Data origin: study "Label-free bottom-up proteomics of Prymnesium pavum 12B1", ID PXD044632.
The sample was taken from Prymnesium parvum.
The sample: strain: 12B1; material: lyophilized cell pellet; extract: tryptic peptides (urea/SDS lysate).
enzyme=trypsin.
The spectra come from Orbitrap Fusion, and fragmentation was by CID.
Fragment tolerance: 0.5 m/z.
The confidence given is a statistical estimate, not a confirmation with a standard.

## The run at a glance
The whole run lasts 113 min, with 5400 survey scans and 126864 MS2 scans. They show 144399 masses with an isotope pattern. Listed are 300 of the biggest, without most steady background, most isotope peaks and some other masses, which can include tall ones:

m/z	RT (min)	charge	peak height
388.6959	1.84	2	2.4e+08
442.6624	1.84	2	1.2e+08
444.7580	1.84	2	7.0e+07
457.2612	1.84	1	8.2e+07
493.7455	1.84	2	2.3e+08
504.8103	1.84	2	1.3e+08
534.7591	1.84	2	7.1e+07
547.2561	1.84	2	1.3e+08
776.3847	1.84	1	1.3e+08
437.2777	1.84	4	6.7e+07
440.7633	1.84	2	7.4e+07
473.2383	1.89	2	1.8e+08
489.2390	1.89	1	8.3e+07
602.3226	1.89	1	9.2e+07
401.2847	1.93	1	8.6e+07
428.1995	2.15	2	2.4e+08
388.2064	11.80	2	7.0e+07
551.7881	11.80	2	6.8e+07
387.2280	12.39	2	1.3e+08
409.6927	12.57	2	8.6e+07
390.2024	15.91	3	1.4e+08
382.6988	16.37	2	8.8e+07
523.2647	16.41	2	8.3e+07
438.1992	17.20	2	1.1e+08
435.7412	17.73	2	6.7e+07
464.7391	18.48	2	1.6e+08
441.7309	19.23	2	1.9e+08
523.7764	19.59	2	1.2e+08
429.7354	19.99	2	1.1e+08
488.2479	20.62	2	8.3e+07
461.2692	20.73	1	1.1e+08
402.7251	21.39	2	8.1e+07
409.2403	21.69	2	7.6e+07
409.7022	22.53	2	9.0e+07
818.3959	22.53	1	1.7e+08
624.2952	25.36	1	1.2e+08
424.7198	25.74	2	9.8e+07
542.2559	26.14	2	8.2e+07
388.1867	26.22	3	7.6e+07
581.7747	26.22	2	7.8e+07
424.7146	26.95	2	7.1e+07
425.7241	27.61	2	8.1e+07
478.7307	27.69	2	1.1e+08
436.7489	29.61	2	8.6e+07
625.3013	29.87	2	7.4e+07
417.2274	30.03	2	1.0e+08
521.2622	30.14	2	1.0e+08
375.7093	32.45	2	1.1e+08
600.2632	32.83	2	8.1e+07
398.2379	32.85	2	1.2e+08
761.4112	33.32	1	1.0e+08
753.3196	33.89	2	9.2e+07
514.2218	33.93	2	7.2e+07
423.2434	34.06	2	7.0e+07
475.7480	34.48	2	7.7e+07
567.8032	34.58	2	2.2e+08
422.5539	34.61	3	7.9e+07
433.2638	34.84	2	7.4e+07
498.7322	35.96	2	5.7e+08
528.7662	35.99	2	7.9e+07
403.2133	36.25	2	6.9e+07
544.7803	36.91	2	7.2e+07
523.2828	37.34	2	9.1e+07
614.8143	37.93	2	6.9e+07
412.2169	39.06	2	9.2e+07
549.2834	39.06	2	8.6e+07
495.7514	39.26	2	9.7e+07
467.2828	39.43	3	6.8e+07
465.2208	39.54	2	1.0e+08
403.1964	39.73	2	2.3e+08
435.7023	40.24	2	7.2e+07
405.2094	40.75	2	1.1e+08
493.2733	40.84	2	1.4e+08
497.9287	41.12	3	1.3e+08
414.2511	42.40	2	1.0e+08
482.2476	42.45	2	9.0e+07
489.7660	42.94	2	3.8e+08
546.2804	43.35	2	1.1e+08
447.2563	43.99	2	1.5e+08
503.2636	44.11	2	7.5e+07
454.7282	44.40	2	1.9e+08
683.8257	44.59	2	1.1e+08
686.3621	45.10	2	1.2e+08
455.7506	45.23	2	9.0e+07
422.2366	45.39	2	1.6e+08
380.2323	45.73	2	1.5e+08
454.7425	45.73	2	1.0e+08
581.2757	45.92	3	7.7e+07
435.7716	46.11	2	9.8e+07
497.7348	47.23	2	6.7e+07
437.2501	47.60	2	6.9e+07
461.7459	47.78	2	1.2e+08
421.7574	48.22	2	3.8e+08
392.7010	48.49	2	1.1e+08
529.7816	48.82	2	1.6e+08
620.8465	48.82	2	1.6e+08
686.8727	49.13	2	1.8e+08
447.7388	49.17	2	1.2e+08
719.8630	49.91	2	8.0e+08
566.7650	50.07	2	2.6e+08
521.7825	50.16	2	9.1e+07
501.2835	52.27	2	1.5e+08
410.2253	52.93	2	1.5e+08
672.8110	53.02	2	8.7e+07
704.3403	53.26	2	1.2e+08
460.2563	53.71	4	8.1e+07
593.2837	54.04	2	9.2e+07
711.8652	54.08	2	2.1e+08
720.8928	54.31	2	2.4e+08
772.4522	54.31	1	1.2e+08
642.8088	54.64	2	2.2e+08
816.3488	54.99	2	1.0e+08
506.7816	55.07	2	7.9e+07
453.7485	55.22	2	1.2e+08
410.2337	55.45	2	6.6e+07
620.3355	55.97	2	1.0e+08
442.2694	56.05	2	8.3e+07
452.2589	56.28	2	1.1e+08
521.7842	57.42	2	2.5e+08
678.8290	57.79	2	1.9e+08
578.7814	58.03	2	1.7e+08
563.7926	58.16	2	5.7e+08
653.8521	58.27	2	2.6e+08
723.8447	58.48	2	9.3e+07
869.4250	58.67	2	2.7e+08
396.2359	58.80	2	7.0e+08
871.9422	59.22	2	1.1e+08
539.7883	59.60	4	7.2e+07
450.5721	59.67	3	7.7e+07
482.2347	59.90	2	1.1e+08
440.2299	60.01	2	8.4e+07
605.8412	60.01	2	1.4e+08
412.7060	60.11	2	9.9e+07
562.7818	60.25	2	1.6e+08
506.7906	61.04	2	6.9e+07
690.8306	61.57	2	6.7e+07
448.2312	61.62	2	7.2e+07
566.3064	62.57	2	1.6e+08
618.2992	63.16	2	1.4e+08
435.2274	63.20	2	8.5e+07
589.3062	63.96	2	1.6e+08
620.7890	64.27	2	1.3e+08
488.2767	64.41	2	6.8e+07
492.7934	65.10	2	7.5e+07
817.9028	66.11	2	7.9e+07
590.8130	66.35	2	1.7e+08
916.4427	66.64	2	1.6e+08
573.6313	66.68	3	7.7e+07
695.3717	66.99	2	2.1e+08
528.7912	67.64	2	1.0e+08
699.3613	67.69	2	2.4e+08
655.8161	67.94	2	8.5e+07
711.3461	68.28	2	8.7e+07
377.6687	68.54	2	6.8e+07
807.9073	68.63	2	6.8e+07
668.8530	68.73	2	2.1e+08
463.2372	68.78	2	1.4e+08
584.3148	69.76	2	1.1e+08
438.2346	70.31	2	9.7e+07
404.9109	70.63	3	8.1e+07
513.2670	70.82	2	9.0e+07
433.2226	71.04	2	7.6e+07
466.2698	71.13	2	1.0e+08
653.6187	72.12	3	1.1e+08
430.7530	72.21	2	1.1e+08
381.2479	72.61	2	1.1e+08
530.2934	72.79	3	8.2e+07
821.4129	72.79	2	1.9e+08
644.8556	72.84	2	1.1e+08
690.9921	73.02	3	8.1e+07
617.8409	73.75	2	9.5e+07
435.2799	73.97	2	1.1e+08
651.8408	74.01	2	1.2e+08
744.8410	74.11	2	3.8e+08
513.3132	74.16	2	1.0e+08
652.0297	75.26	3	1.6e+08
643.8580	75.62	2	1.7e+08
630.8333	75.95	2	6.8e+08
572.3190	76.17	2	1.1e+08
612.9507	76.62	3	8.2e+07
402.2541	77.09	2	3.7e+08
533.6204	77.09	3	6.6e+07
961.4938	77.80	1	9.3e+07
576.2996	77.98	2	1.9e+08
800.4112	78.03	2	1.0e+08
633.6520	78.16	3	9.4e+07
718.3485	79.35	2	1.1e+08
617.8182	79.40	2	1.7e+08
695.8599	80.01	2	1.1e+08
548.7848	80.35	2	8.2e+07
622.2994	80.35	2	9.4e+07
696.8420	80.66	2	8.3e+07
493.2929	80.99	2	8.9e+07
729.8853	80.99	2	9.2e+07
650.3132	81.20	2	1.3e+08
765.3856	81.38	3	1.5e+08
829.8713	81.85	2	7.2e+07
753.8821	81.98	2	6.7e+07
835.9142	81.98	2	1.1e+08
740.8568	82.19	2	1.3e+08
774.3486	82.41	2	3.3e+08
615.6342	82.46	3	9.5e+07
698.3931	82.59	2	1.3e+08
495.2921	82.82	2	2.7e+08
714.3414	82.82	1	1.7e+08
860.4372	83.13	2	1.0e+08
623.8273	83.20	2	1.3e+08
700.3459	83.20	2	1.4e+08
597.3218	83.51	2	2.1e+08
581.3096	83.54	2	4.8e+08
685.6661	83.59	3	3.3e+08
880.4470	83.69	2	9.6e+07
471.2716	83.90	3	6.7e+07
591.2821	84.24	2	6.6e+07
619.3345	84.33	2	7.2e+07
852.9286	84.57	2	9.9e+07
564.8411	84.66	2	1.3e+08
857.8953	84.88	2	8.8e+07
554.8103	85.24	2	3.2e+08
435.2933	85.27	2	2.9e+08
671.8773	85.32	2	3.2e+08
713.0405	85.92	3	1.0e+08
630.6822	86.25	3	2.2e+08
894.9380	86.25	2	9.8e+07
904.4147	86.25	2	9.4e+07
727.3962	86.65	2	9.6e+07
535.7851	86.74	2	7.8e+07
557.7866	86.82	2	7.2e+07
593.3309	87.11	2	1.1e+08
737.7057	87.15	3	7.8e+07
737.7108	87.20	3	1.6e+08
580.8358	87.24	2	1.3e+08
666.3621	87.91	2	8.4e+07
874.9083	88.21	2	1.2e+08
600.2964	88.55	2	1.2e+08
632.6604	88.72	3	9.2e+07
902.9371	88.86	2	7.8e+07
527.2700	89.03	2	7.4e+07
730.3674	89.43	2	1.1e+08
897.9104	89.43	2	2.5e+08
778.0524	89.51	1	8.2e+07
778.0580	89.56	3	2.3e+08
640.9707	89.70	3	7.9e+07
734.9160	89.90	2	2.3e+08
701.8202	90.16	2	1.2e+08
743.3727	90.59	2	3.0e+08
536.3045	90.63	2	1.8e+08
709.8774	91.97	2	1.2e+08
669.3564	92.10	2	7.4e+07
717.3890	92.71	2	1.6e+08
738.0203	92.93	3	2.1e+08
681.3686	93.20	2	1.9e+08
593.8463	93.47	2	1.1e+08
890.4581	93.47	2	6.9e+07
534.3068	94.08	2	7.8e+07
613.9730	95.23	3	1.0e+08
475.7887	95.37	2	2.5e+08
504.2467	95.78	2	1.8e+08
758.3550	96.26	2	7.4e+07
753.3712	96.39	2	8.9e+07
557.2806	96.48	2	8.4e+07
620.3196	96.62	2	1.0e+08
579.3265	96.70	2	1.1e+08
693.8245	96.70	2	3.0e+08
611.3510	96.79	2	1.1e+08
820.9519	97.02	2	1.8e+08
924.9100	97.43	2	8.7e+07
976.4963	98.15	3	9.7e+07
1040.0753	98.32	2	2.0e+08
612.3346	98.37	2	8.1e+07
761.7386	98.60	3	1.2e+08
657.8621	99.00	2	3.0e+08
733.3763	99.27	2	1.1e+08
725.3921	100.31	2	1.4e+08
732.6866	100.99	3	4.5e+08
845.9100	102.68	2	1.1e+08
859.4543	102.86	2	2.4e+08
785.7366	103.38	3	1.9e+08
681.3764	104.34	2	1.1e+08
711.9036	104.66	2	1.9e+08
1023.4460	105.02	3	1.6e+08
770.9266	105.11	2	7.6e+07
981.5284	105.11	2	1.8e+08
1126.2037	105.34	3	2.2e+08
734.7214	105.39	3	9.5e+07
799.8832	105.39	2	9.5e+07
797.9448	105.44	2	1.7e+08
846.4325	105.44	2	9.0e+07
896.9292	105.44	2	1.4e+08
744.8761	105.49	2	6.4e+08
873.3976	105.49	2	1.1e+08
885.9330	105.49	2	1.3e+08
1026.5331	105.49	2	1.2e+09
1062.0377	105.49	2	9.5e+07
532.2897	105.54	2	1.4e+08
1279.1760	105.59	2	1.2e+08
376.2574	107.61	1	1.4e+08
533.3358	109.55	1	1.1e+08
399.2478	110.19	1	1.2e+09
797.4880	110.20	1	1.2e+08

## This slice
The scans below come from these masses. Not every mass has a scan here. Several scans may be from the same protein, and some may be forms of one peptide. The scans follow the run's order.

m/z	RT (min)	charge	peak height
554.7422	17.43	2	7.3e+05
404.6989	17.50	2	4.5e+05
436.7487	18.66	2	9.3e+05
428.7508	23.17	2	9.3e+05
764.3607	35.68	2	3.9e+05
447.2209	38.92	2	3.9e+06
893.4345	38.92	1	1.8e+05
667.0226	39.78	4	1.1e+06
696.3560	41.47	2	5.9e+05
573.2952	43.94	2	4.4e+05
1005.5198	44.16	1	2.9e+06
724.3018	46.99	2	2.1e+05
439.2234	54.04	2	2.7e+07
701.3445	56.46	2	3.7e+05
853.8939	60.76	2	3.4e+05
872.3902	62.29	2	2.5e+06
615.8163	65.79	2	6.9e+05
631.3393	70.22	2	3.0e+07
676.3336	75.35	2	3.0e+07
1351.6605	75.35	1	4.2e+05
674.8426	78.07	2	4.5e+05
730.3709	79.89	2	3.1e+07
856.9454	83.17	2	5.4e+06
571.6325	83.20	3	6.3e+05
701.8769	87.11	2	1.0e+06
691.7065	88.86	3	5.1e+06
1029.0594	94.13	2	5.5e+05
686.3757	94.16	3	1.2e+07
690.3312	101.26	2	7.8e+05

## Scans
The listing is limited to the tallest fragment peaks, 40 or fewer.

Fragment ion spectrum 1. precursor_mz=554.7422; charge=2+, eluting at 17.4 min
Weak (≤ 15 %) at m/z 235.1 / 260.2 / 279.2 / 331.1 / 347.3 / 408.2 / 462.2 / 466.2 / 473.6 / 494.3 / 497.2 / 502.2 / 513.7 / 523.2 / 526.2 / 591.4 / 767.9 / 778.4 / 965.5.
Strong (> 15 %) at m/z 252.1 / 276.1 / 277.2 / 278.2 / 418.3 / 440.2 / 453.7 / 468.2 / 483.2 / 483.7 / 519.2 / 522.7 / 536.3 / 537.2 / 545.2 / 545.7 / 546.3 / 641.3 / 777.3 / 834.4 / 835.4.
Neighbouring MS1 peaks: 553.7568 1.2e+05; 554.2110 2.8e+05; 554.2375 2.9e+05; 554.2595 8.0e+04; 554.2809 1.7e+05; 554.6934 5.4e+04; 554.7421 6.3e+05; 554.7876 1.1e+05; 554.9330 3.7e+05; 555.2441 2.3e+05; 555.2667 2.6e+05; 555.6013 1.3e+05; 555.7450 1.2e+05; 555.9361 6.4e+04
Putative peptide: DSAGHM(+15.99)FATR (confidence 99%)
Peak annotations: 276.1 (y2), 331.1 (b4), 347.3 (y3), 418.3 (y7^2), 440.2 (a5), 453.7 (y8^2), 468.2 (b5), 494.3 (y4), 497.2 (y9^2), 545.7 (p-H2O^2), 641.3 (y5)

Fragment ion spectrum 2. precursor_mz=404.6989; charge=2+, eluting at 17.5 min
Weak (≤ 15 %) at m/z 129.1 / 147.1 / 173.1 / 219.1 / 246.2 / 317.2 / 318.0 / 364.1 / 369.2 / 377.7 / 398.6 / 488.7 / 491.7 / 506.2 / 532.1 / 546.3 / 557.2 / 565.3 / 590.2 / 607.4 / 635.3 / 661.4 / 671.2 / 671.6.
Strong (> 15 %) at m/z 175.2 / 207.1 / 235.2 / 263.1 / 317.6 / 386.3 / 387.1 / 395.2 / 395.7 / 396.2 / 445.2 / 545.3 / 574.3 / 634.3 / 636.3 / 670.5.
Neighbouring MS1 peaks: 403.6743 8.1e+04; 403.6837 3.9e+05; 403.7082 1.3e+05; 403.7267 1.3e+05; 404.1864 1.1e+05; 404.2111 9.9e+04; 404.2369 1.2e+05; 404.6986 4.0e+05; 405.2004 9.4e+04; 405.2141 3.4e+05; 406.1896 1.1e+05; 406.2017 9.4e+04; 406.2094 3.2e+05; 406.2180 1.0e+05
Putative peptide: SFEQAAR (confidence 85%)
Peak annotations: 175.2 (y1), 207.1 (a2), 235.2 (b2), 246.2 (y2), 317.2 (y3), 364.1 (b3), 395.7 (p-H2O^2), 445.2 (y4), 545.3 (b5-H2O), 574.3 (y5), 634.3 (b6), 635.3 (b6 isotope)

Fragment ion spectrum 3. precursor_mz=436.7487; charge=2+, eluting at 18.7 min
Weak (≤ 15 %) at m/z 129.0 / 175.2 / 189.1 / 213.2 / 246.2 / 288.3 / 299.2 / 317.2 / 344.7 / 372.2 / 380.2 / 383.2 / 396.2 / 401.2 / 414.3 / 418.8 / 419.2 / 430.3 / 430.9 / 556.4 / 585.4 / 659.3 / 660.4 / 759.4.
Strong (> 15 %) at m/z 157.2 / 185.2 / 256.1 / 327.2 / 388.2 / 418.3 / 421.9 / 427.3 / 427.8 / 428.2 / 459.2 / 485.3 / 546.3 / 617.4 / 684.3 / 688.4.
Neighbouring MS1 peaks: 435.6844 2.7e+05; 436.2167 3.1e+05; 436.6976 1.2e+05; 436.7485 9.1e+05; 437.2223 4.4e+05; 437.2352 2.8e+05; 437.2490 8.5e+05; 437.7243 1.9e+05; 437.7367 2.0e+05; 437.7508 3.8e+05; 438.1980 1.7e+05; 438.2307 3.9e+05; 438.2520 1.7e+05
Putative peptide: VGGISAAAAR (confidence 95%) / TSPKAAAAR (confidence 5%)
Another sequence also explains some of the peaks.
Peak annotations for the first candidate: 129.0 (a2), 157.2 (b2 or y1-H2O), 175.2 (y1), 246.2 (y2), 299.2 (a4 or y3-H2O), 317.2 (y3), 327.2 (b4), 388.2 (y4), 396.2 (b5-H2O), 414.3 (b5), 427.8 (p-H2O^2), 459.2 (y5), 485.3 (b6), 546.3 (y6), 556.4 (b7), 659.3 (y7)

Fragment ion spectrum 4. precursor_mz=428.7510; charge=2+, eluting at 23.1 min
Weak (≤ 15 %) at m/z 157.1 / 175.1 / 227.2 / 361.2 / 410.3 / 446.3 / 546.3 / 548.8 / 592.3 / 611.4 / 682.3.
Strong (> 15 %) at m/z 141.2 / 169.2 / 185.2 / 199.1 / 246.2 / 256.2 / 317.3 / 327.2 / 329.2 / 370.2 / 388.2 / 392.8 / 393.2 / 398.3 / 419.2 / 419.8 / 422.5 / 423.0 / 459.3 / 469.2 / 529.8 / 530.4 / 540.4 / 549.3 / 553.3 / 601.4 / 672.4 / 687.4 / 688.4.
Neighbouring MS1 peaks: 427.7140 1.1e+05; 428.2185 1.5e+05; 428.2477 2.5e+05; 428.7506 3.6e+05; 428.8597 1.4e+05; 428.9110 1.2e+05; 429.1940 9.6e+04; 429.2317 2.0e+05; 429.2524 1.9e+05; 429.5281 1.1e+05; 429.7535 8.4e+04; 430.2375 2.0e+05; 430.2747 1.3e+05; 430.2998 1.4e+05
Putative peptide: LAAAAAAAAR (confidence 99%)
Peak annotations: 157.1 (a2 or y1-H2O), 175.1 (y1), 185.2 (b2), 246.2 (y2), 256.2 (b3), 317.3 (y3), 327.2 (b4), 370.2 (y4-H2O or a5), 388.2 (y4), 398.3 (b5), 419.8 (p-H2O^2), 459.3 (y5), 469.2 (b6), 530.4 (y6), 540.4 (b7), 601.4 (y7), 611.4 (b8), 672.4 (y8), 682.3 (b9)

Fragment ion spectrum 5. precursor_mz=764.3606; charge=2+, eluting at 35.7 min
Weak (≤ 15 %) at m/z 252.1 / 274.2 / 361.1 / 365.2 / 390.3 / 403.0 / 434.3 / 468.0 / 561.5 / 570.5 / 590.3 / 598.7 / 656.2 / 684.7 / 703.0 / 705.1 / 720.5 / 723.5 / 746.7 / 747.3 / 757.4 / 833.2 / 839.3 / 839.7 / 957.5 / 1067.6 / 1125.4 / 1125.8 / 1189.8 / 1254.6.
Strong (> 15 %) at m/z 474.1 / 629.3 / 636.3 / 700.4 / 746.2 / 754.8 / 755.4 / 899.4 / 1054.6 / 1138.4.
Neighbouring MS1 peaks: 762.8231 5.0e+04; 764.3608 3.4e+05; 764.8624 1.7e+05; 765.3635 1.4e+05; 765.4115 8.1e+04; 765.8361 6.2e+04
Putative peptide: LC(+57.02)EAPEAQPAAGASR (confidence 99%)
Peak annotations: 274.2 (b2), 390.3 (y4), 403.0 (b3), 474.1 (b4), 629.3 (y7), 700.4 (b6), 755.4 (p-H2O^2), 757.4 (y8), 899.4 (b8), 957.5 (y10), 1054.6 (y11), 1067.6 (b10), 1125.4 (y12), 1138.4 (b11), 1254.6 (y13)

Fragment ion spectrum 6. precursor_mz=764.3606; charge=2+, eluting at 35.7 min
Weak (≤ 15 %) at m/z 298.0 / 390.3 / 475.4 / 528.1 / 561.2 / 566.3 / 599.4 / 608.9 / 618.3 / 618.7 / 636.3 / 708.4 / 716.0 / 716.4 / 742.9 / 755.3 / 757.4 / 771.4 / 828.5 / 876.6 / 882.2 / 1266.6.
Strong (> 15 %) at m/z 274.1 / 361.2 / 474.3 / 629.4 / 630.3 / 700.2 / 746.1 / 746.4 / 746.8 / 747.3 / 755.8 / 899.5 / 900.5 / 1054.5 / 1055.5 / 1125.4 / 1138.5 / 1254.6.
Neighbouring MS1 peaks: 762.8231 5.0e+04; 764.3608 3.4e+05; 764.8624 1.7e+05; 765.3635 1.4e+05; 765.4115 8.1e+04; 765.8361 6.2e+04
The same precursor as scan 5 and at about the same time. Recurring here: that scan's b8, b11, y4, y7, y8, y11, y12 and y13.
Putative peptide: LC(+57.02)EAPEAQPAAGASR (confidence 99%)
Peak annotations: 274.1 (b2), 390.3 (y4), 474.3 (b4), 475.4 (b4 isotope), 528.1 (y11^2), 629.4 (y7), 630.3 (y7 isotope), 700.2 (b6), 755.3 (p-H2O^2), 757.4 (y8), 771.4 (b7), 828.5 (y9), 899.5 (b8), 900.5 (b8 isotope), 1054.5 (y11), 1055.5 (y11 isotope), 1125.4 (y12), 1138.5 (b11), 1254.6 (y13), 1266.6 (b13)

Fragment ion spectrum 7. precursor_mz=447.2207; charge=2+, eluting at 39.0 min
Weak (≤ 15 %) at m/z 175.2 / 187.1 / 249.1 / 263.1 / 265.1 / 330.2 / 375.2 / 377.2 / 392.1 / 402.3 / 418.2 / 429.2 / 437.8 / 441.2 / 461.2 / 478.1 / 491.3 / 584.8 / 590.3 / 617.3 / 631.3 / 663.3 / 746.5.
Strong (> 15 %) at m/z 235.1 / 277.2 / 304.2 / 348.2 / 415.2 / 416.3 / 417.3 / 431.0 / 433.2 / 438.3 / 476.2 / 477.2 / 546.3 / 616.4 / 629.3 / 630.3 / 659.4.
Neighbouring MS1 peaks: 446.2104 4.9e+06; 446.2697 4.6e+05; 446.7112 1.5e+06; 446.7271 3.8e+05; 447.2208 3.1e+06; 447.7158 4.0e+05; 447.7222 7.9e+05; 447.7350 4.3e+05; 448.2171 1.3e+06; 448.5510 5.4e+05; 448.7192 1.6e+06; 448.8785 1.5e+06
Putative peptide: M(+15.99)SILEER (confidence 99%)
Peak annotations: 175.2 (y1), 235.1 (b2), 304.2 (y2), 330.2 (b3-H2O), 348.2 (b3), 415.2 (y3-H2O), 433.2 (y3), 438.3 (p-H2O^2), 461.2 (b4), 546.3 (y4), 590.3 (b5), 659.4 (y5), 746.5 (y6)

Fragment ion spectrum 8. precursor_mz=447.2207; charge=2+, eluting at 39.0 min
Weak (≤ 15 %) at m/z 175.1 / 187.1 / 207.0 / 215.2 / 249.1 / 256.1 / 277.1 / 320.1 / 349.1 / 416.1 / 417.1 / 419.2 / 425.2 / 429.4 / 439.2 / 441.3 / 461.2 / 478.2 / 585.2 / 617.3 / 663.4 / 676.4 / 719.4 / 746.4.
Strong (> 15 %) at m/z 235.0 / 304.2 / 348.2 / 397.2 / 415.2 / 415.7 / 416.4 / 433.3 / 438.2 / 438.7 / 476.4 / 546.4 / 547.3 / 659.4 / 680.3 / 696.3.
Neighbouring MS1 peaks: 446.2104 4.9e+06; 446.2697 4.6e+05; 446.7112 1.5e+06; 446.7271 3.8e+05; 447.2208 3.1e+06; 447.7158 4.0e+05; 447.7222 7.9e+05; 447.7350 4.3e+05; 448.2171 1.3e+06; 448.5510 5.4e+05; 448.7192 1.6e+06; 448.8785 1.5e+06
The same precursor as scan 7 and at about the same time. The peaks in common include that scan's b3, b4, y1, y2, y3, y4, y5 and y6.
Putative peptide: M(+15.99)SILEER (confidence 99%)
Peak annotations: 175.1 (y1), 235.0 (b2), 304.2 (y2), 320.1 (a3), 348.2 (b3), 433.3 (y3), 438.2 (p-H2O^2), 461.2 (b4), 546.4 (y4), 547.3 (y4 isotope), 659.4 (y5), 719.4 (b6), 746.4 (y6)

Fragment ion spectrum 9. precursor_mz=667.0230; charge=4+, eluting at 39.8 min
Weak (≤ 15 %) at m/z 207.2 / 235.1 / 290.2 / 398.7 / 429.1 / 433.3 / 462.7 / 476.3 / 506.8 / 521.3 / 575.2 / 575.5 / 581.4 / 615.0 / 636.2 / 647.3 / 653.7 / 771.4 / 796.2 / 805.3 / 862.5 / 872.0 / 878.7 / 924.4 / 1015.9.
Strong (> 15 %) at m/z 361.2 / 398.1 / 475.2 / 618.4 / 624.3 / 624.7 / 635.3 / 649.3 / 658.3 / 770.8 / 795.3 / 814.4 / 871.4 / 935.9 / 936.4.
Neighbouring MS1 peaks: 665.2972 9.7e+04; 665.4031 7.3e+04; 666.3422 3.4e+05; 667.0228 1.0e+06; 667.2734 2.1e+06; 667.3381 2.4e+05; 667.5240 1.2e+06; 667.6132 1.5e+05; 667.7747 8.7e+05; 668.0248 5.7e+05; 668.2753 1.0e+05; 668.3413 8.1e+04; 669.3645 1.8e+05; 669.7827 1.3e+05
Putative peptide: VDTTC(+57.02)EHVHQAYVSNEC(+57.02)C(+57.02)NADR (confidence 90%)
Peak annotations: 290.2 (y2), 361.2 (y3), 398.1 (y6^2), 462.7 (y7^2), 475.2 (y4), 476.3 (y4 isotope), 581.4 (b15^3), 624.3 (b16^3), 635.3 (y5), 636.2 (y5 isotope), 770.8 (b13^2), 795.3 (y6), 796.2 (y6 isotope), 805.3 (b14-H2O^2), 814.4 (b14^2), 862.5 (y14^2 or b15-H2O^2), 871.4 (b15^2), 935.9 (b16^2), 1015.9 (b17^2)

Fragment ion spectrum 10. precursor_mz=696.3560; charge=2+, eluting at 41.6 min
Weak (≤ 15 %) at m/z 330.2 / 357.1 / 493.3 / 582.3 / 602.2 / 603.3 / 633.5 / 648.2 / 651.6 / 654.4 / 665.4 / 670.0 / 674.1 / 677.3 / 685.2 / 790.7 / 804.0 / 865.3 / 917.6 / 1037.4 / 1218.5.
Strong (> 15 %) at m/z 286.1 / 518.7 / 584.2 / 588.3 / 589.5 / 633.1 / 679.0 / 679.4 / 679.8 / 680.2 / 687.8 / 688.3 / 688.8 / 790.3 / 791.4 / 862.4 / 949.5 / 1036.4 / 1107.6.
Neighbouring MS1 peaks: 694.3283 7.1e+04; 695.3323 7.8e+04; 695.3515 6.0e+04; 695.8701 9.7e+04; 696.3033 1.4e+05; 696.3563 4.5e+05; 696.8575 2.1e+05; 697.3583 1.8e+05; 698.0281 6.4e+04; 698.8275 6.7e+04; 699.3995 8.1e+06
Putative peptide: TAIASSATTNEGLR (confidence 90%)
Peak annotations: 286.1 (b3), 357.1 (b4), 518.7 (y10^2), 584.2 (b7-H2O), 588.3 (y5), 602.2 (b7), 685.2 (b8-H2O), 688.3 (p-NH3^2), 790.3 (y7)

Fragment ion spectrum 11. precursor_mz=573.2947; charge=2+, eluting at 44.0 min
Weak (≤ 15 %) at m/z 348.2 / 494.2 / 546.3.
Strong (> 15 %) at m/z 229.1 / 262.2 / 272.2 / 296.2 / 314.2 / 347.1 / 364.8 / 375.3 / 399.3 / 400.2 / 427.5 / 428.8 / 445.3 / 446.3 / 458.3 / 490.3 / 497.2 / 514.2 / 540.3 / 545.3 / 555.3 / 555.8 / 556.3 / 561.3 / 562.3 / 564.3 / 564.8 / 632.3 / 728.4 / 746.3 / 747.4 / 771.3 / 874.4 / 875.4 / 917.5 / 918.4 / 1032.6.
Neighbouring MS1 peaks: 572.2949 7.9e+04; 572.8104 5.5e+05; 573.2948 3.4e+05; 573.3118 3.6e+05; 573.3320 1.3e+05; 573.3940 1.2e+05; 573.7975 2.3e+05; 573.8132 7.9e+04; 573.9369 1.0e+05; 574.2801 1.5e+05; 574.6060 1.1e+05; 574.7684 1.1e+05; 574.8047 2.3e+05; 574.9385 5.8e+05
Putative peptide: TGLQNAADISR (confidence 99%)
Peak annotations: 262.2 (y2), 272.2 (b3), 375.3 (y3), 400.2 (b4), 490.3 (y4), 494.2 (y9^2), 497.2 (b5-NH3), 514.2 (b5), 561.3 (y5), 562.3 (y5 isotope), 564.3 (p-H2O^2), 632.3 (y6), 728.4 (y7-H2O), 746.3 (y7), 747.4 (y7 isotope), 771.3 (b8), 874.4 (y8), 875.4 (y8 isotope)

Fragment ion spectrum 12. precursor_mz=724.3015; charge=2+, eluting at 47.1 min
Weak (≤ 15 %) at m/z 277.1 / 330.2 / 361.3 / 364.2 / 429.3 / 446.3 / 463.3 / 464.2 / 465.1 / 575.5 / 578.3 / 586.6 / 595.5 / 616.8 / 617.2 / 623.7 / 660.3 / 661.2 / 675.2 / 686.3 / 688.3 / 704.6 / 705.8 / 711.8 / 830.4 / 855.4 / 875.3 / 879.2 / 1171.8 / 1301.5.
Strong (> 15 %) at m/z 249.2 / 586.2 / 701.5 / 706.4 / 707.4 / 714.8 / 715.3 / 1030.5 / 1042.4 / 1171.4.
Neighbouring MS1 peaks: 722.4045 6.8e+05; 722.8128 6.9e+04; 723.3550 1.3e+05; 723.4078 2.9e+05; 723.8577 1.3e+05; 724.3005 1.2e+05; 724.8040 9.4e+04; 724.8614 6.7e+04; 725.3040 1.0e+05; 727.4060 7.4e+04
Putative peptide: YLEYC(+57.02)DEQEAK (confidence 90%)
Peak annotations: 249.2 (a2), 277.1 (b2), 330.2 (y3-NH3), 586.2 (y9^2 or y5-H2O), 715.3 (p-H2O^2), 879.2 (y7), 1042.4 (y8), 1171.4 (y9), 1301.5 (b10)

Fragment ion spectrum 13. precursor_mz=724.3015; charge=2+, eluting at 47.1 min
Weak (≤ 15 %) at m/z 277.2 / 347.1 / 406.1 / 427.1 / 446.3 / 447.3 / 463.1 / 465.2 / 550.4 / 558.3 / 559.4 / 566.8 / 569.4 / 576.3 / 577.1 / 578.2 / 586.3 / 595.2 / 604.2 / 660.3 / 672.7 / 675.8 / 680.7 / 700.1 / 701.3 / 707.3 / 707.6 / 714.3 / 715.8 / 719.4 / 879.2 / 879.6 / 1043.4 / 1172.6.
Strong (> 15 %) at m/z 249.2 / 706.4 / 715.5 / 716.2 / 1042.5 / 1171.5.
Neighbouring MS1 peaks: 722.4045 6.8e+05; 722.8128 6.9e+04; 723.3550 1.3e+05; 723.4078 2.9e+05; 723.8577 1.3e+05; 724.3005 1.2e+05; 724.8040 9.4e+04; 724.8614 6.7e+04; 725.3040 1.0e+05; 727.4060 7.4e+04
The same precursor as scan 12 and at about the same time. Shared peaks include scan 12's b2, y7, y8 and y9.
Putative peptide: YLEYC(+57.02)DEQEAK (confidence 99%)
Peak annotations: 249.2 (a2), 277.2 (b2), 347.1 (y3), 406.1 (b3), 569.4 (b4), 604.2 (y5), 715.5 (p-H2O^2), 719.4 (y6), 879.6 (y7), 1042.5 (y8), 1043.4 (y8 isotope), 1171.5 (y9), 1172.6 (y9 isotope)

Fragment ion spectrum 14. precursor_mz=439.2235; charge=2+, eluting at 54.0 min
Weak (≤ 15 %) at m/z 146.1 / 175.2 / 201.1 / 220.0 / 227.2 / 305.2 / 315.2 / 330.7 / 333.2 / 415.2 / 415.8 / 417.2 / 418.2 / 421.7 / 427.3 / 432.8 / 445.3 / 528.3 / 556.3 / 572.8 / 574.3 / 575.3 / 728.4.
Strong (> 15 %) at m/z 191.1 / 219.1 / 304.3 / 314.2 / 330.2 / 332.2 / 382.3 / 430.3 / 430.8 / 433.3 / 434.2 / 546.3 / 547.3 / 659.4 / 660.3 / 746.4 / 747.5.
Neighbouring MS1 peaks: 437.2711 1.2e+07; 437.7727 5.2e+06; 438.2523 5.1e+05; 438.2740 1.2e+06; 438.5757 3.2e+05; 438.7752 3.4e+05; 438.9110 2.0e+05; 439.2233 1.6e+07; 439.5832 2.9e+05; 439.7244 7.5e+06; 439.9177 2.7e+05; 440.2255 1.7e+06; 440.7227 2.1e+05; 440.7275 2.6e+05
Against scan 7, the neutral mass is about 15.99 Da lighter. Recurring here: scan 7's y1, y3, y4, y5 and y6. Moved by the same mass: that scan's b2 to 219.1, b3 to 332.2, b4 to 445.3, b5 to 574.3.
Putative peptide: MSILEER (confidence 99%)
Peak annotations: 175.2 (y1), 191.1 (a2), 201.1 (b2-H2O), 219.1 (b2), 304.3 (a3 or y2), 314.2 (b3-H2O), 330.2 (y5^2), 332.2 (b3), 415.2 (y3-H2O), 417.2 (a4), 427.3 (b4-H2O), 430.3 (p-H2O^2), 433.3 (y3), 434.2 (y3 isotope), 445.3 (b4), 528.3 (y4-H2O), 546.3 (y4), 547.3 (y4 isotope), 556.3 (b5-H2O), 574.3 (b5), 659.4 (y5), 660.3 (y5 isotope), 728.4 (y6-H2O), 746.4 (y6), 747.5 (y6 isotope)

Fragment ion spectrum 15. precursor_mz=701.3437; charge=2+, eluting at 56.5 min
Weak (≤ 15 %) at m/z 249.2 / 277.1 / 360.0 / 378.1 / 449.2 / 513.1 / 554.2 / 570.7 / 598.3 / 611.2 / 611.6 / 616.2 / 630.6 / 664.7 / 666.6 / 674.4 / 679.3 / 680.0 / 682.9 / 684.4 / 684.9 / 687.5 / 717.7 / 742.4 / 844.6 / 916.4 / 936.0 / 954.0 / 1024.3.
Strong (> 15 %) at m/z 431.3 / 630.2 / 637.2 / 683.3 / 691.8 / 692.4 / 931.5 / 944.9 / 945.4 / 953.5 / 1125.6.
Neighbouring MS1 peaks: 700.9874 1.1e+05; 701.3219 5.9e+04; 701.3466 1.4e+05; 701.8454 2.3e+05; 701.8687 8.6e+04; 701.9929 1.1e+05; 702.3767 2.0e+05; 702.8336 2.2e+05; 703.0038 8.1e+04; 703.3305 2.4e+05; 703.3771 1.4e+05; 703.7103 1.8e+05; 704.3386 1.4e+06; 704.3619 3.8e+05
Putative peptide: YLTAPTTTADYGK (confidence 90%)
Peak annotations: 249.2 (a2), 277.1 (b2), 360.0 (b3-H2O), 378.1 (b3), 431.3 (b4-H2O), 449.2 (b4), 692.4 (p-H2O^2), 953.5 (y9), 1125.6 (y11)

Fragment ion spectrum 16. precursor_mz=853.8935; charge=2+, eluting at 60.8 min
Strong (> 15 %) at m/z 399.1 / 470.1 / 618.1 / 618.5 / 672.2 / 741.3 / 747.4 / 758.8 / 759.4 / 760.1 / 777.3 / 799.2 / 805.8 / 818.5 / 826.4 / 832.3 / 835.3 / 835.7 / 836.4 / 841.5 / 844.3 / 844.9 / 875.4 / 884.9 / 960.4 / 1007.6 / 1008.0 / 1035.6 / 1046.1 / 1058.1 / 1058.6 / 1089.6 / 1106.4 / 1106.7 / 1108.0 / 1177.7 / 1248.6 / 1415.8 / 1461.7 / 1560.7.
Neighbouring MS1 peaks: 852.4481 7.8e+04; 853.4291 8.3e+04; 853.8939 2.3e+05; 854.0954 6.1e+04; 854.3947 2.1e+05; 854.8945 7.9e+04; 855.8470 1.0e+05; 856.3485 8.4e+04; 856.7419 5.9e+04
Putative peptide: LSEEAAAC(+57.02)GAEGSDLVK (confidence 99%)
Peak annotations: 618.5 (y6), 672.2 (b7), 747.4 (y7), 818.5 (y8), 832.3 (b8), 844.9 (p-H2O^2), 875.4 (y9), 960.4 (b10), 1035.6 (y10), 1089.6 (b11), 1106.4 (y11), 1177.7 (y12), 1248.6 (y13), 1461.7 (b15), 1560.7 (b16)

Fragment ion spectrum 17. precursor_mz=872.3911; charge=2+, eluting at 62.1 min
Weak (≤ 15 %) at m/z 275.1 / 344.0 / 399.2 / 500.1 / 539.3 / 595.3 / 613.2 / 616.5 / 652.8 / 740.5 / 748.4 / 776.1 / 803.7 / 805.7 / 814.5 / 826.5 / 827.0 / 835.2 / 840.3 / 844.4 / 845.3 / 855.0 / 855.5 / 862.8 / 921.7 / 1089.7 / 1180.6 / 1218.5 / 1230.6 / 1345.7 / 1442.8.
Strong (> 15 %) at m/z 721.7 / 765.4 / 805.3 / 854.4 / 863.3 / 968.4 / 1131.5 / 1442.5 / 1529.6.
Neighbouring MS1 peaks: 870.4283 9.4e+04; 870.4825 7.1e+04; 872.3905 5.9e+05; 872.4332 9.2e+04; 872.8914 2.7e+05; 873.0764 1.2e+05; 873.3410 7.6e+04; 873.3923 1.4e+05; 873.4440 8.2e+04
Putative peptide: TISPDVYYGNEDSQR (confidence 99%)
Peak annotations: 399.2 (b4), 595.3 (b6-H2O), 613.2 (b6), 721.7 (y12^2), 748.4 (y6), 765.4 (y13^2), 776.1 (b7), 805.3 (y7), 863.3 (p-H2O^2), 968.4 (y8), 1131.5 (y9), 1230.6 (y10), 1345.7 (y11), 1442.5 (y12), 1529.6 (y13)

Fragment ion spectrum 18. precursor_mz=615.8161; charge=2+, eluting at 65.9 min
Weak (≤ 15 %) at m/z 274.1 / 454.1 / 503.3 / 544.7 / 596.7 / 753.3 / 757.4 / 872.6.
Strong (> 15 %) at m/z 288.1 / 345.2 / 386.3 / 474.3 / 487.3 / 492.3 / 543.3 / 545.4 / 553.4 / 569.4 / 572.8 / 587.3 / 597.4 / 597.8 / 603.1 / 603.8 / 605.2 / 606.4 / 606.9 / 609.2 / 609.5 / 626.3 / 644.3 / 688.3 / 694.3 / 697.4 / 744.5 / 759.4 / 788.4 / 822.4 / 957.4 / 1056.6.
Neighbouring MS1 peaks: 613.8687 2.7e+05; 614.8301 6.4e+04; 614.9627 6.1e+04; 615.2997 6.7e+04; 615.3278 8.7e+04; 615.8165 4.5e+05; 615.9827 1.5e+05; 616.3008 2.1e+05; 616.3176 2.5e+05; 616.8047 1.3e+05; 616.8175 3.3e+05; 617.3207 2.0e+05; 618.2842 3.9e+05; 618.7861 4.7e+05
Putative peptide: AASELDVAEAVR (confidence 99%)
Peak annotations: 274.1 (y2), 345.2 (y3), 454.1 (b5-H2O), 474.3 (y4), 544.7 (y10^2), 545.4 (y5), 587.3 (b6), 606.9 (p-H2O^2), 644.3 (y6), 757.4 (b8), 759.4 (y7), 872.6 (y8), 957.4 (b10), 1056.6 (b11)

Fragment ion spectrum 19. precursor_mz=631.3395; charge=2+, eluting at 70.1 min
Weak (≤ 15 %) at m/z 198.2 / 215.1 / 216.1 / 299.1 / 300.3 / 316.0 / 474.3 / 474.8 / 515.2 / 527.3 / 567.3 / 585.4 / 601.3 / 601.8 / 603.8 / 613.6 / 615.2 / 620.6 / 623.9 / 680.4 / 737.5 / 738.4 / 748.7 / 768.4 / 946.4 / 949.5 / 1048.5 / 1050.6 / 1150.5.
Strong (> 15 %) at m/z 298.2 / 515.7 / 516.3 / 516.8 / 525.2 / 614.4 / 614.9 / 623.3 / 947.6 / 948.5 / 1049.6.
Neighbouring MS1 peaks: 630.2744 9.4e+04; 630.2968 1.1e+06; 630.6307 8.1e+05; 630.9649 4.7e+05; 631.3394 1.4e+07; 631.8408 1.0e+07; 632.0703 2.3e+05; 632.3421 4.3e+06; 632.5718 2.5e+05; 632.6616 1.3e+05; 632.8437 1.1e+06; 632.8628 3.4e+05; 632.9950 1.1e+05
Putative peptide: SPGAVLLGAAYDK (confidence 45%)
Peak annotations: 525.2 (b6), 567.3 (y5), 737.5 (y7)

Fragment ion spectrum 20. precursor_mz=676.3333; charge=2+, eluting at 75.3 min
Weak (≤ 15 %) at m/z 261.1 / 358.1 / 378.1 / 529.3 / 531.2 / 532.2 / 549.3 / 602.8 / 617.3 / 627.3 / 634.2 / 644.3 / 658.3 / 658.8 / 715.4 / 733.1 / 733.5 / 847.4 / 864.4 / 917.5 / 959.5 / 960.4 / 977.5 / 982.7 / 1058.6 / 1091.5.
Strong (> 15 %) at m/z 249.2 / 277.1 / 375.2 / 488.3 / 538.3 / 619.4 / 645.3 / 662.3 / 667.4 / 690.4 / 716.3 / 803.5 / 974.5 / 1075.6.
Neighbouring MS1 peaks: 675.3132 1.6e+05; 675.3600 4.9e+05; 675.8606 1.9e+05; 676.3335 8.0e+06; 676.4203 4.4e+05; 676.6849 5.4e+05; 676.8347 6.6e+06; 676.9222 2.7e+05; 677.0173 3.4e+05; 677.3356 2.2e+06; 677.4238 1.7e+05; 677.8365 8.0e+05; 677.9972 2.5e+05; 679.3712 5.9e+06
Putative peptide: FETGNLAMINGGK (confidence 99%)
Peak annotations: 249.2 (a2), 261.1 (y3), 277.1 (b2), 358.1 (y4-NH3), 375.2 (y4), 378.1 (b3), 488.3 (y5), 529.3 (y11-H2O^2), 531.2 (b5-H2O), 532.2 (b5-NH3), 538.3 (y11^2), 549.3 (b5), 602.8 (y12^2), 619.4 (y6), 644.3 (b6-H2O), 645.3 (b6-NH3), 662.3 (b6), 667.4 (p-H2O^2), 690.4 (y7), 715.4 (b7-H2O), 716.3 (b7-NH3), 733.5 (b7), 803.5 (y8), 847.4 (b8-NH3), 864.4 (b8), 917.5 (y9), 959.5 (b9-H2O), 960.4 (b9-NH3), 974.5 (y10), 977.5 (b9), 1058.6 (y11-NH3), 1075.6 (y11), 1091.5 (b10)

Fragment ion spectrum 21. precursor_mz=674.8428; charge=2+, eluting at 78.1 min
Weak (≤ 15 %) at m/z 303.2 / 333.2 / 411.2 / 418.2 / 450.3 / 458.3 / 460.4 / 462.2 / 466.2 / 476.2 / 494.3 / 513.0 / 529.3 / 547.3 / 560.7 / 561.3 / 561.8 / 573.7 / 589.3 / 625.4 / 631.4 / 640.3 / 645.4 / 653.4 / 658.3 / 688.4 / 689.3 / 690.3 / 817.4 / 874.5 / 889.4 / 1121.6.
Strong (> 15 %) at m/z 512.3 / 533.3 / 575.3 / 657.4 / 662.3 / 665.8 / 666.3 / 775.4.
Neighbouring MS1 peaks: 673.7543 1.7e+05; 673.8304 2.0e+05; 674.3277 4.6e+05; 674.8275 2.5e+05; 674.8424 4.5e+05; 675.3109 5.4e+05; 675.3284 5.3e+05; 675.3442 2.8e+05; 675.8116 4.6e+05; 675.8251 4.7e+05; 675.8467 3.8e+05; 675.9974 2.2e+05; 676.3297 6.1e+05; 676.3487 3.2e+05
Putative peptide: QLFASIAEADQR (confidence 90%)
Peak annotations: 303.2 (y2), 418.2 (y3), 460.4 (b4), 529.3 (b5-H2O), 547.3 (b5), 665.8 (p-H2O^2), 889.4 (y8)

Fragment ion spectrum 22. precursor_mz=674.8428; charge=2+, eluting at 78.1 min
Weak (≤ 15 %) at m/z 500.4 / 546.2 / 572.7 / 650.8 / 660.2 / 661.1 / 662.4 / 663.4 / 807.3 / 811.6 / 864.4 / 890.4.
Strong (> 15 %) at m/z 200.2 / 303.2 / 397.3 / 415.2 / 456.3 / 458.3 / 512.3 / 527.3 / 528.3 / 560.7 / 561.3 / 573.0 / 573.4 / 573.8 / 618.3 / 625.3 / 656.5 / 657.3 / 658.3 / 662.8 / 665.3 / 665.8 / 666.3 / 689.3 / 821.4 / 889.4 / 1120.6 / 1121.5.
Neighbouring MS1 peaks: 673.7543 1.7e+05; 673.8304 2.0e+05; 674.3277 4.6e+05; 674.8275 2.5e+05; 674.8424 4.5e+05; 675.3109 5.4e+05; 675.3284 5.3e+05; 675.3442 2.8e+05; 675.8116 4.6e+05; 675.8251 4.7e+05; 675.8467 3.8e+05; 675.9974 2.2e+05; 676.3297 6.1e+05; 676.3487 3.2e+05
Putative peptide: QLFASIAEADQR (confidence 90%)
Peak annotations: 303.2 (y2), 618.3 (y5), 660.2 (b6), 665.8 (p-H2O^2), 689.3 (y6), 889.4 (y8), 890.4 (y8 isotope)

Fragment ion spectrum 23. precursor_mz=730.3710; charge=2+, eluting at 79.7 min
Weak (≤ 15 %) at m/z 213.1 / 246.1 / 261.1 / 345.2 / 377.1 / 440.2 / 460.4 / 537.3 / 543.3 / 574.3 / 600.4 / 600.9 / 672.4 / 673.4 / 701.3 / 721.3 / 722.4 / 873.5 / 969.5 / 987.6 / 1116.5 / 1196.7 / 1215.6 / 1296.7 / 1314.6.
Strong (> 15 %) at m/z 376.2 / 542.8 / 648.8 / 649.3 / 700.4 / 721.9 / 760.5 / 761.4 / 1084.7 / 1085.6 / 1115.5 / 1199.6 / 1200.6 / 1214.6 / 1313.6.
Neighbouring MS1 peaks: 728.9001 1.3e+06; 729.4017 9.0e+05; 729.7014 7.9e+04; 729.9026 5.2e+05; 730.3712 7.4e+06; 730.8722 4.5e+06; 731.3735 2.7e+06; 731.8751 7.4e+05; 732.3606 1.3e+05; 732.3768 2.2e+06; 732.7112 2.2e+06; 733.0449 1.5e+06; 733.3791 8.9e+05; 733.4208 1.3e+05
Putative peptide: YPDPNISVNDVVK (confidence 99%)
Peak annotations: 246.1 (y2), 261.1 (b2), 345.2 (y3), 376.2 (b3), 377.1 (b3 isotope), 460.4 (y4), 542.8 (y10^2), 574.3 (y5), 600.4 (y11^2), 648.8 (y12^2), 672.4 (a6), 673.4 (y6), 700.4 (b6), 701.3 (b6 isotope), 721.3 (p-H2O^2), 760.5 (y7), 761.4 (y7 isotope), 873.5 (y8), 969.5 (y9-H2O), 987.6 (y9), 1084.7 (y10), 1085.6 (y10 isotope), 1115.5 (b10), 1116.5 (b10 isotope), 1196.7 (b11-H2O), 1199.6 (y11), 1200.6 (y11 isotope), 1214.6 (b11), 1215.6 (b11 isotope), 1313.6 (b12), 1314.6 (b12 isotope)

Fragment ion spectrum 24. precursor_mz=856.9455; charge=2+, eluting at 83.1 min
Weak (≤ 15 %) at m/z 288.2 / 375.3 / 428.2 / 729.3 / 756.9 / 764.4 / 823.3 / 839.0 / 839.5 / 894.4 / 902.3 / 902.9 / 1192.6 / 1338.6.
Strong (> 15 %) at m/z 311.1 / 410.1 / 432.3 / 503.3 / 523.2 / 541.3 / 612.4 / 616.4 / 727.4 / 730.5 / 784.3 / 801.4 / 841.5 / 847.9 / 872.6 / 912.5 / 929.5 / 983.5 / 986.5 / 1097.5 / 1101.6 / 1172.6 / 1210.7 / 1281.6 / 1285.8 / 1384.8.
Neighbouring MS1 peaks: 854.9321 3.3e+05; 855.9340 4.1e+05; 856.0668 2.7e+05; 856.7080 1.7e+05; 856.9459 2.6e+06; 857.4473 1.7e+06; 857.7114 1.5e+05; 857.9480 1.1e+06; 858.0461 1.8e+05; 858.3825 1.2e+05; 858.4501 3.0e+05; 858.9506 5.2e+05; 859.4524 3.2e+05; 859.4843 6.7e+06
Putative peptide: EAQVLADGGAANLAGSLR (confidence 99%)
Peak annotations: 288.2 (y2), 311.1 (b3-H2O), 375.3 (y3), 410.1 (b4-H2O), 428.2 (b4), 432.3 (y4), 503.3 (y5), 523.2 (b5-H2O), 541.3 (b5), 612.4 (b6), 616.4 (y6), 727.4 (b7), 730.5 (y7), 756.9 (y16^2), 784.3 (b8), 801.4 (y8), 823.3 (b9-H2O), 841.5 (b9), 847.9 (p-H2O^2), 872.6 (y9), 894.4 (b10-H2O), 912.5 (b10), 929.5 (y10), 983.5 (b11), 986.5 (y11), 1097.5 (b12), 1101.6 (y12), 1172.6 (y13), 1192.6 (b13-H2O), 1210.7 (b13), 1281.6 (b14), 1285.8 (y14), 1338.6 (b15), 1384.8 (y15)

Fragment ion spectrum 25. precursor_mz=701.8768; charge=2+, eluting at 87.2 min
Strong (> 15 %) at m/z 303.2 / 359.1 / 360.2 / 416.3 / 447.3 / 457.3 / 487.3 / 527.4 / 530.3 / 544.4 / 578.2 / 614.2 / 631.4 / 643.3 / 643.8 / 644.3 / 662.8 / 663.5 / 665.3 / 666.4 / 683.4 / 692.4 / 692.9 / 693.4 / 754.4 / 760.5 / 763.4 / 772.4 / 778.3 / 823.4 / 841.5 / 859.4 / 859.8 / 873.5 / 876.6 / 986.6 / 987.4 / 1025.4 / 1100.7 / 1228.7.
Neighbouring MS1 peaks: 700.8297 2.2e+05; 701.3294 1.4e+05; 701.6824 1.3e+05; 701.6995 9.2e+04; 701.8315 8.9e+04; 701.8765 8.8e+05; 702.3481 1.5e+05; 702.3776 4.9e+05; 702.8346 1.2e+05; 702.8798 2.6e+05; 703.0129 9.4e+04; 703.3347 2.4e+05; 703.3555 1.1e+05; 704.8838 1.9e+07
Putative peptide: SSLELLESGALQR (confidence 99%)
Peak annotations: 303.2 (y2), 416.3 (y3), 487.3 (y4), 527.4 (y5-NH3), 530.3 (b5), 544.4 (y5), 631.4 (y6), 643.3 (b6), 692.9 (p-H2O^2), 754.4 (b7-H2O), 760.5 (y7), 772.4 (b7), 841.5 (b8-H2O), 859.4 (b8), 873.5 (y8), 986.6 (y9), 987.4 (b10), 1100.7 (b11), 1228.7 (y11 or b12)

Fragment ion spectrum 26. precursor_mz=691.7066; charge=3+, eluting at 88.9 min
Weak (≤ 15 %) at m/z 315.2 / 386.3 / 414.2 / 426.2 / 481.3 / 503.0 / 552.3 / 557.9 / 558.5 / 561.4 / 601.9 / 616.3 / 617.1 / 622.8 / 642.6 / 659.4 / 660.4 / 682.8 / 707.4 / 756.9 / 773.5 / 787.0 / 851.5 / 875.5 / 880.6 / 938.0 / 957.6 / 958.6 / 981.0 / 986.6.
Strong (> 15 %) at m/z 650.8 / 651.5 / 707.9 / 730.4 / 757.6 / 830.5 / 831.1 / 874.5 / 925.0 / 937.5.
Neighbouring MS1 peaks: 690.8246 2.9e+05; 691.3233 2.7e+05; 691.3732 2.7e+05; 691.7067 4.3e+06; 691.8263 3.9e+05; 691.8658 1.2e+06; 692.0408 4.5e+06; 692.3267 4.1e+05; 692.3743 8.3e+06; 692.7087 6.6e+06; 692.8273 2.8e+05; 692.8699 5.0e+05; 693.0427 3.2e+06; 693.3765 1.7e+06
Putative peptide: LSNVFVIGEGNRPM(+15.99)VSLPK (confidence 99%)
Peak annotations: 315.2 (b3), 386.3 (a4), 414.2 (b4), 557.9 (y10^2), 561.4 (b5), 650.8 (y12^2), 707.4 (y13^2), 756.9 (y14^2 or b14-H2O^2), 773.5 (b7), 830.5 (b8 or y15^2), 937.5 (y17^2)

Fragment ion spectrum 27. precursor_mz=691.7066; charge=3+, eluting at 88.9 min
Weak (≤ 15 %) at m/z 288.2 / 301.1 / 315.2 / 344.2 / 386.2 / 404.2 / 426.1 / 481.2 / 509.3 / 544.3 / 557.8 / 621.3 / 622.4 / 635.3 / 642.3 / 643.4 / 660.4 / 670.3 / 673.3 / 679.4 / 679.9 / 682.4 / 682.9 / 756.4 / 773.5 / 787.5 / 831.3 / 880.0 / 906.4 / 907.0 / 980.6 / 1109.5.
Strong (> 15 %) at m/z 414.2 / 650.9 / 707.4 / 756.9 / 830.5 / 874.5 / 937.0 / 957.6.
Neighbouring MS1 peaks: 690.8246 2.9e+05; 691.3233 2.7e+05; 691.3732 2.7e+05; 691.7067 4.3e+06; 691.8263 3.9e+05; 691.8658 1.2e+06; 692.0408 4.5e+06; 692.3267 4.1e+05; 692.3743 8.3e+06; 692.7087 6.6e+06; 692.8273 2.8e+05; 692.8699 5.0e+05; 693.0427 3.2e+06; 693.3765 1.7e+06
The same precursor as scan 26 and at about the same time. The peaks in common include scan 26's b3, b4, b7, y10^2, y12^2 and y13^2.
Putative peptide: LSNVFVIGEGNRPM(+15.99)VSLPK (confidence 99%)
Peak annotations: 315.2 (b3), 386.2 (a4), 414.2 (b4), 544.3 (b5-NH3), 557.8 (y10^2), 622.4 (y11^2), 643.4 (b6-NH3), 650.9 (y12^2), 660.4 (b6), 673.3 (y6-NH3), 707.4 (y13^2), 756.4 (b7-NH3), 756.9 (y14^2), 773.5 (b7), 787.5 (y7), 830.5 (b8 or y15^2), 880.0 (y16^2), 906.4 (b17-H2O^2), 937.0 (y17^2), 980.6 (y18^2)

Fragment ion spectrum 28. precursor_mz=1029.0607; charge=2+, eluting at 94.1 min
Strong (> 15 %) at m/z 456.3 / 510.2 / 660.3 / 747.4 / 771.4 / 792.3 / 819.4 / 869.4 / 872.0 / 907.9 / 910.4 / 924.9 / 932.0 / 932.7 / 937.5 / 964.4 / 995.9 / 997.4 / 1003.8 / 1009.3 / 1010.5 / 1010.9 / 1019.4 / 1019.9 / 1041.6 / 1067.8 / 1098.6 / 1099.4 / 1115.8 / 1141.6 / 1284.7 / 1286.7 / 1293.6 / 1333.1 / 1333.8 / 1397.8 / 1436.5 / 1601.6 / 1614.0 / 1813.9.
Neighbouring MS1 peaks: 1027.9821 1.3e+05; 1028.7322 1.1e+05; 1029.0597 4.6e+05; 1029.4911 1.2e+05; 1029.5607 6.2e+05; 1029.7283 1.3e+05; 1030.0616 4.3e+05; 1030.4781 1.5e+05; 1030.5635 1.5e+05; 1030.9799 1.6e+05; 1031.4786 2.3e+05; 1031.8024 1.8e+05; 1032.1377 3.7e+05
Compared with scan 27, this peptide measures about 15.99 Da lighter. The peaks in common include scan 27's b6. Shifted by that mass, divided by the ion's charge: scan 27's y7 to 771.4, y16^2 to 872.0.
Putative peptide: LSNVFVIGEGNRPMVSLPK (confidence 90%)
Peak annotations: 660.3 (b6), 771.4 (y7), 872.0 (y16^2), 1019.9 (p-H2O^2), 1041.6 (y9), 1098.6 (y10), 1284.7 (y12), 1286.7 (b12), 1397.8 (y13), 1614.0 (b15), 1813.9 (b17)

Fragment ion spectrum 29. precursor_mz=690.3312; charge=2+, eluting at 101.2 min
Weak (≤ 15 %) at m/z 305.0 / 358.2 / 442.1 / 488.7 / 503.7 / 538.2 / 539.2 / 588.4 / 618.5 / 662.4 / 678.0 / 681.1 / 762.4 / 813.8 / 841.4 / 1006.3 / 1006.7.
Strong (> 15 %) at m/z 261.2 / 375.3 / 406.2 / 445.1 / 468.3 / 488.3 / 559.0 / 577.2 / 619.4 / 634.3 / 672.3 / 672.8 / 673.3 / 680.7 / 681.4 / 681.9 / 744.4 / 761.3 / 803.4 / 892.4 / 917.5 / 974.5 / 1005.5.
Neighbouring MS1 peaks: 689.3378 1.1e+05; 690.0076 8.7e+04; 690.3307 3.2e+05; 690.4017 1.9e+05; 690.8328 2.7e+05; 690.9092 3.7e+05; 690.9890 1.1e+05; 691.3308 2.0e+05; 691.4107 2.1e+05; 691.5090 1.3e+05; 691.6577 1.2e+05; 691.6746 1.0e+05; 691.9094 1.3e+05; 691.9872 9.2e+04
Against scan 20, the neutral mass is about 28.00 Da heavier. The peaks in common include scan 20's y3, y4, y5, y6, y8, y9 and y10. Moved by the same mass: that scan's b2 to 305.0, b3 to 406.2, b5 to 577.2, b7 to 761.3, b8 to 892.4.
Putative peptide: (+27.99)-FETGNLAMINGGK (confidence 90%)
Peak annotations: 261.2 (y3), 305.0 (b2), 358.2 (y4-NH3), 375.3 (y4), 406.2 (b3), 445.1 (b4-H2O), 488.3 (y5), 577.2 (b5), 619.4 (y6), 672.3 (b6-H2O), 673.3 (y7-NH3 or b6-NH3), 681.4 (p-H2O^2), 744.4 (b7-NH3), 761.3 (b7), 762.4 (b7 isotope), 803.4 (y8), 892.4 (b8), 917.5 (y9), 974.5 (y10), 1005.5 (b9), 1006.3 (b9 isotope)

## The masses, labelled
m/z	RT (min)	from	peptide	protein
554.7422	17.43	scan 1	DSAGHM(+15.99)FATR	40S ribosomal protein S4 (A0AB34K5G3)
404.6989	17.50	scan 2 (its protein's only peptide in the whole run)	SFEQAAR	Prohibitin (A0AB34J1Q3) (rests on one peptide)
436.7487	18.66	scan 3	VGGISAAAAR	Methylenetetrahydrofolate reductase (NAD(P)H) (A0AB34IIL5)
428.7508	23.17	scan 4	LAAAAAAAAR	NUP160 middle TPR domain-containing protein (A0AB34J3Y9)
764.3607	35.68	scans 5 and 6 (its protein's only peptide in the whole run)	LC(+57.02)EAPEAQPAAGASR	Armadillo-like helical domain-containing protein (A0AB34KAG6) (rests on one peptide)
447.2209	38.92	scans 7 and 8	M(+15.99)SILEER	40S ribosomal protein S4 (A0AB34K5G3)
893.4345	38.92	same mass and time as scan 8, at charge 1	M(+15.99)SILEER	40S ribosomal protein S4 (A0AB34K5G3)
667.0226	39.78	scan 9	VDTTC(+57.02)EHVHQAYVSNEC(+57.02)C(+57.02)NADR	Formamidase (A0AB34J484)
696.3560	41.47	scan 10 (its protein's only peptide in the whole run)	TAIASSATTNEGLR	Tubulin--tyrosine ligase-like protein 5 (A0AB34J4C9) (rests on one peptide)
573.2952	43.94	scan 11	TGLQNAADISR	BUD13 homolog (A0AB34JCZ5)
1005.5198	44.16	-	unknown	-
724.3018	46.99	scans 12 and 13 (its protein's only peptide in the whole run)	YLEYC(+57.02)DEQEAK	ABC transporter domain-containing protein (A0AB34JPA0) (rests on one peptide)
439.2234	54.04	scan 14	MSILEER	40S ribosomal protein S4 (A0AB34K5G3)
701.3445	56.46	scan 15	YLTAPTTTADYGK	BUD13 homolog (A0AB34JCZ5)
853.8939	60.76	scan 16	LSEEAAAC(+57.02)GAEGSDLVK	Uncharacterized protein (A0AB34JEL9)
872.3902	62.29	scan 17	TISPDVYYGNEDSQR	Formamidase (A0AB34J484)
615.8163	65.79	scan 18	AASELDVAEAVR	NUP160 middle TPR domain-containing protein (A0AB34J3Y9)
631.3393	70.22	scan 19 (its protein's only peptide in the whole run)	SPGAVLLGAAYDK (only a guess)	Uncharacterized protein (A0AB34ID23), if the peptide is right (rests on one peptide)
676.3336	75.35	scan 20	FETGNLAMINGGK	40S ribosomal protein S4 (A0AB34K5G3)
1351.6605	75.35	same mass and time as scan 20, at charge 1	FETGNLAMINGGK	40S ribosomal protein S4 (A0AB34K5G3)
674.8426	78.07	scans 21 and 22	QLFASIAEADQR	BUD13 homolog (A0AB34JCZ5)
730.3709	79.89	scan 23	YPDPNISVNDVVK	40S ribosomal protein S4 (A0AB34K5G3)
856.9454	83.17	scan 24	EAQVLADGGAANLAGSLR	Formamidase (A0AB34J484)
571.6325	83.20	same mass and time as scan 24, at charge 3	EAQVLADGGAANLAGSLR	Formamidase (A0AB34J484)
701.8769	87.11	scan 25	SSLELLESGALQR	Methylenetetrahydrofolate reductase (NAD(P)H) (A0AB34IIL5)
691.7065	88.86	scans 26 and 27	LSNVFVIGEGNRPM(+15.99)VSLPK	40S ribosomal protein S4 (A0AB34K5G3)
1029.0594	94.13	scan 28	LSNVFVIGEGNRPMVSLPK	40S ribosomal protein S4 (A0AB34K5G3)
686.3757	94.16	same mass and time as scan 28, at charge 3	LSNVFVIGEGNRPMVSLPK	40S ribosomal protein S4 (A0AB34K5G3)
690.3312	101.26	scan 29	(+27.99)-FETGNLAMINGGK	40S ribosomal protein S4 (A0AB34K5G3)

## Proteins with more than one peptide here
- Scans 1, 7, 8, 14, 20, 23, 26, 27, 28 and 29: 5 peptides of 40S ribosomal protein S4 (AB1Y20_009861, A0AB34K5G3). These scans cover residues 149-161, 175-187, 212-240 and 246-252 of its 259 residues.
- Scans 3 and 25: 2 peptides of Methylenetetrahydrofolate reductase (NAD(P)H) (AB1Y20_012471, A0AB34IIL5). These scans cover residues 131-143 and 158-167 of its 308 residues.
- Scans 4 and 18: 2 peptides of NUP160 middle TPR domain-containing protein (AB1Y20_005330, A0AB34J3Y9). These scans cover residues 346-357 and 702-711 of its 1653 residues.
- Scans 9, 17 and 24: 3 peptides of Formamidase (AB1Y20_003562, A0AB34J484). These scans cover residues 38-59, 259-276 and 305-319 of its 516 residues.
- Scans 11, 15, 21 and 22: 3 peptides of BUD13 homolog (AB1Y20_003135, A0AB34JCZ5). These scans cover residues 11-23, 307-317 and 470-481 of its 493 residues.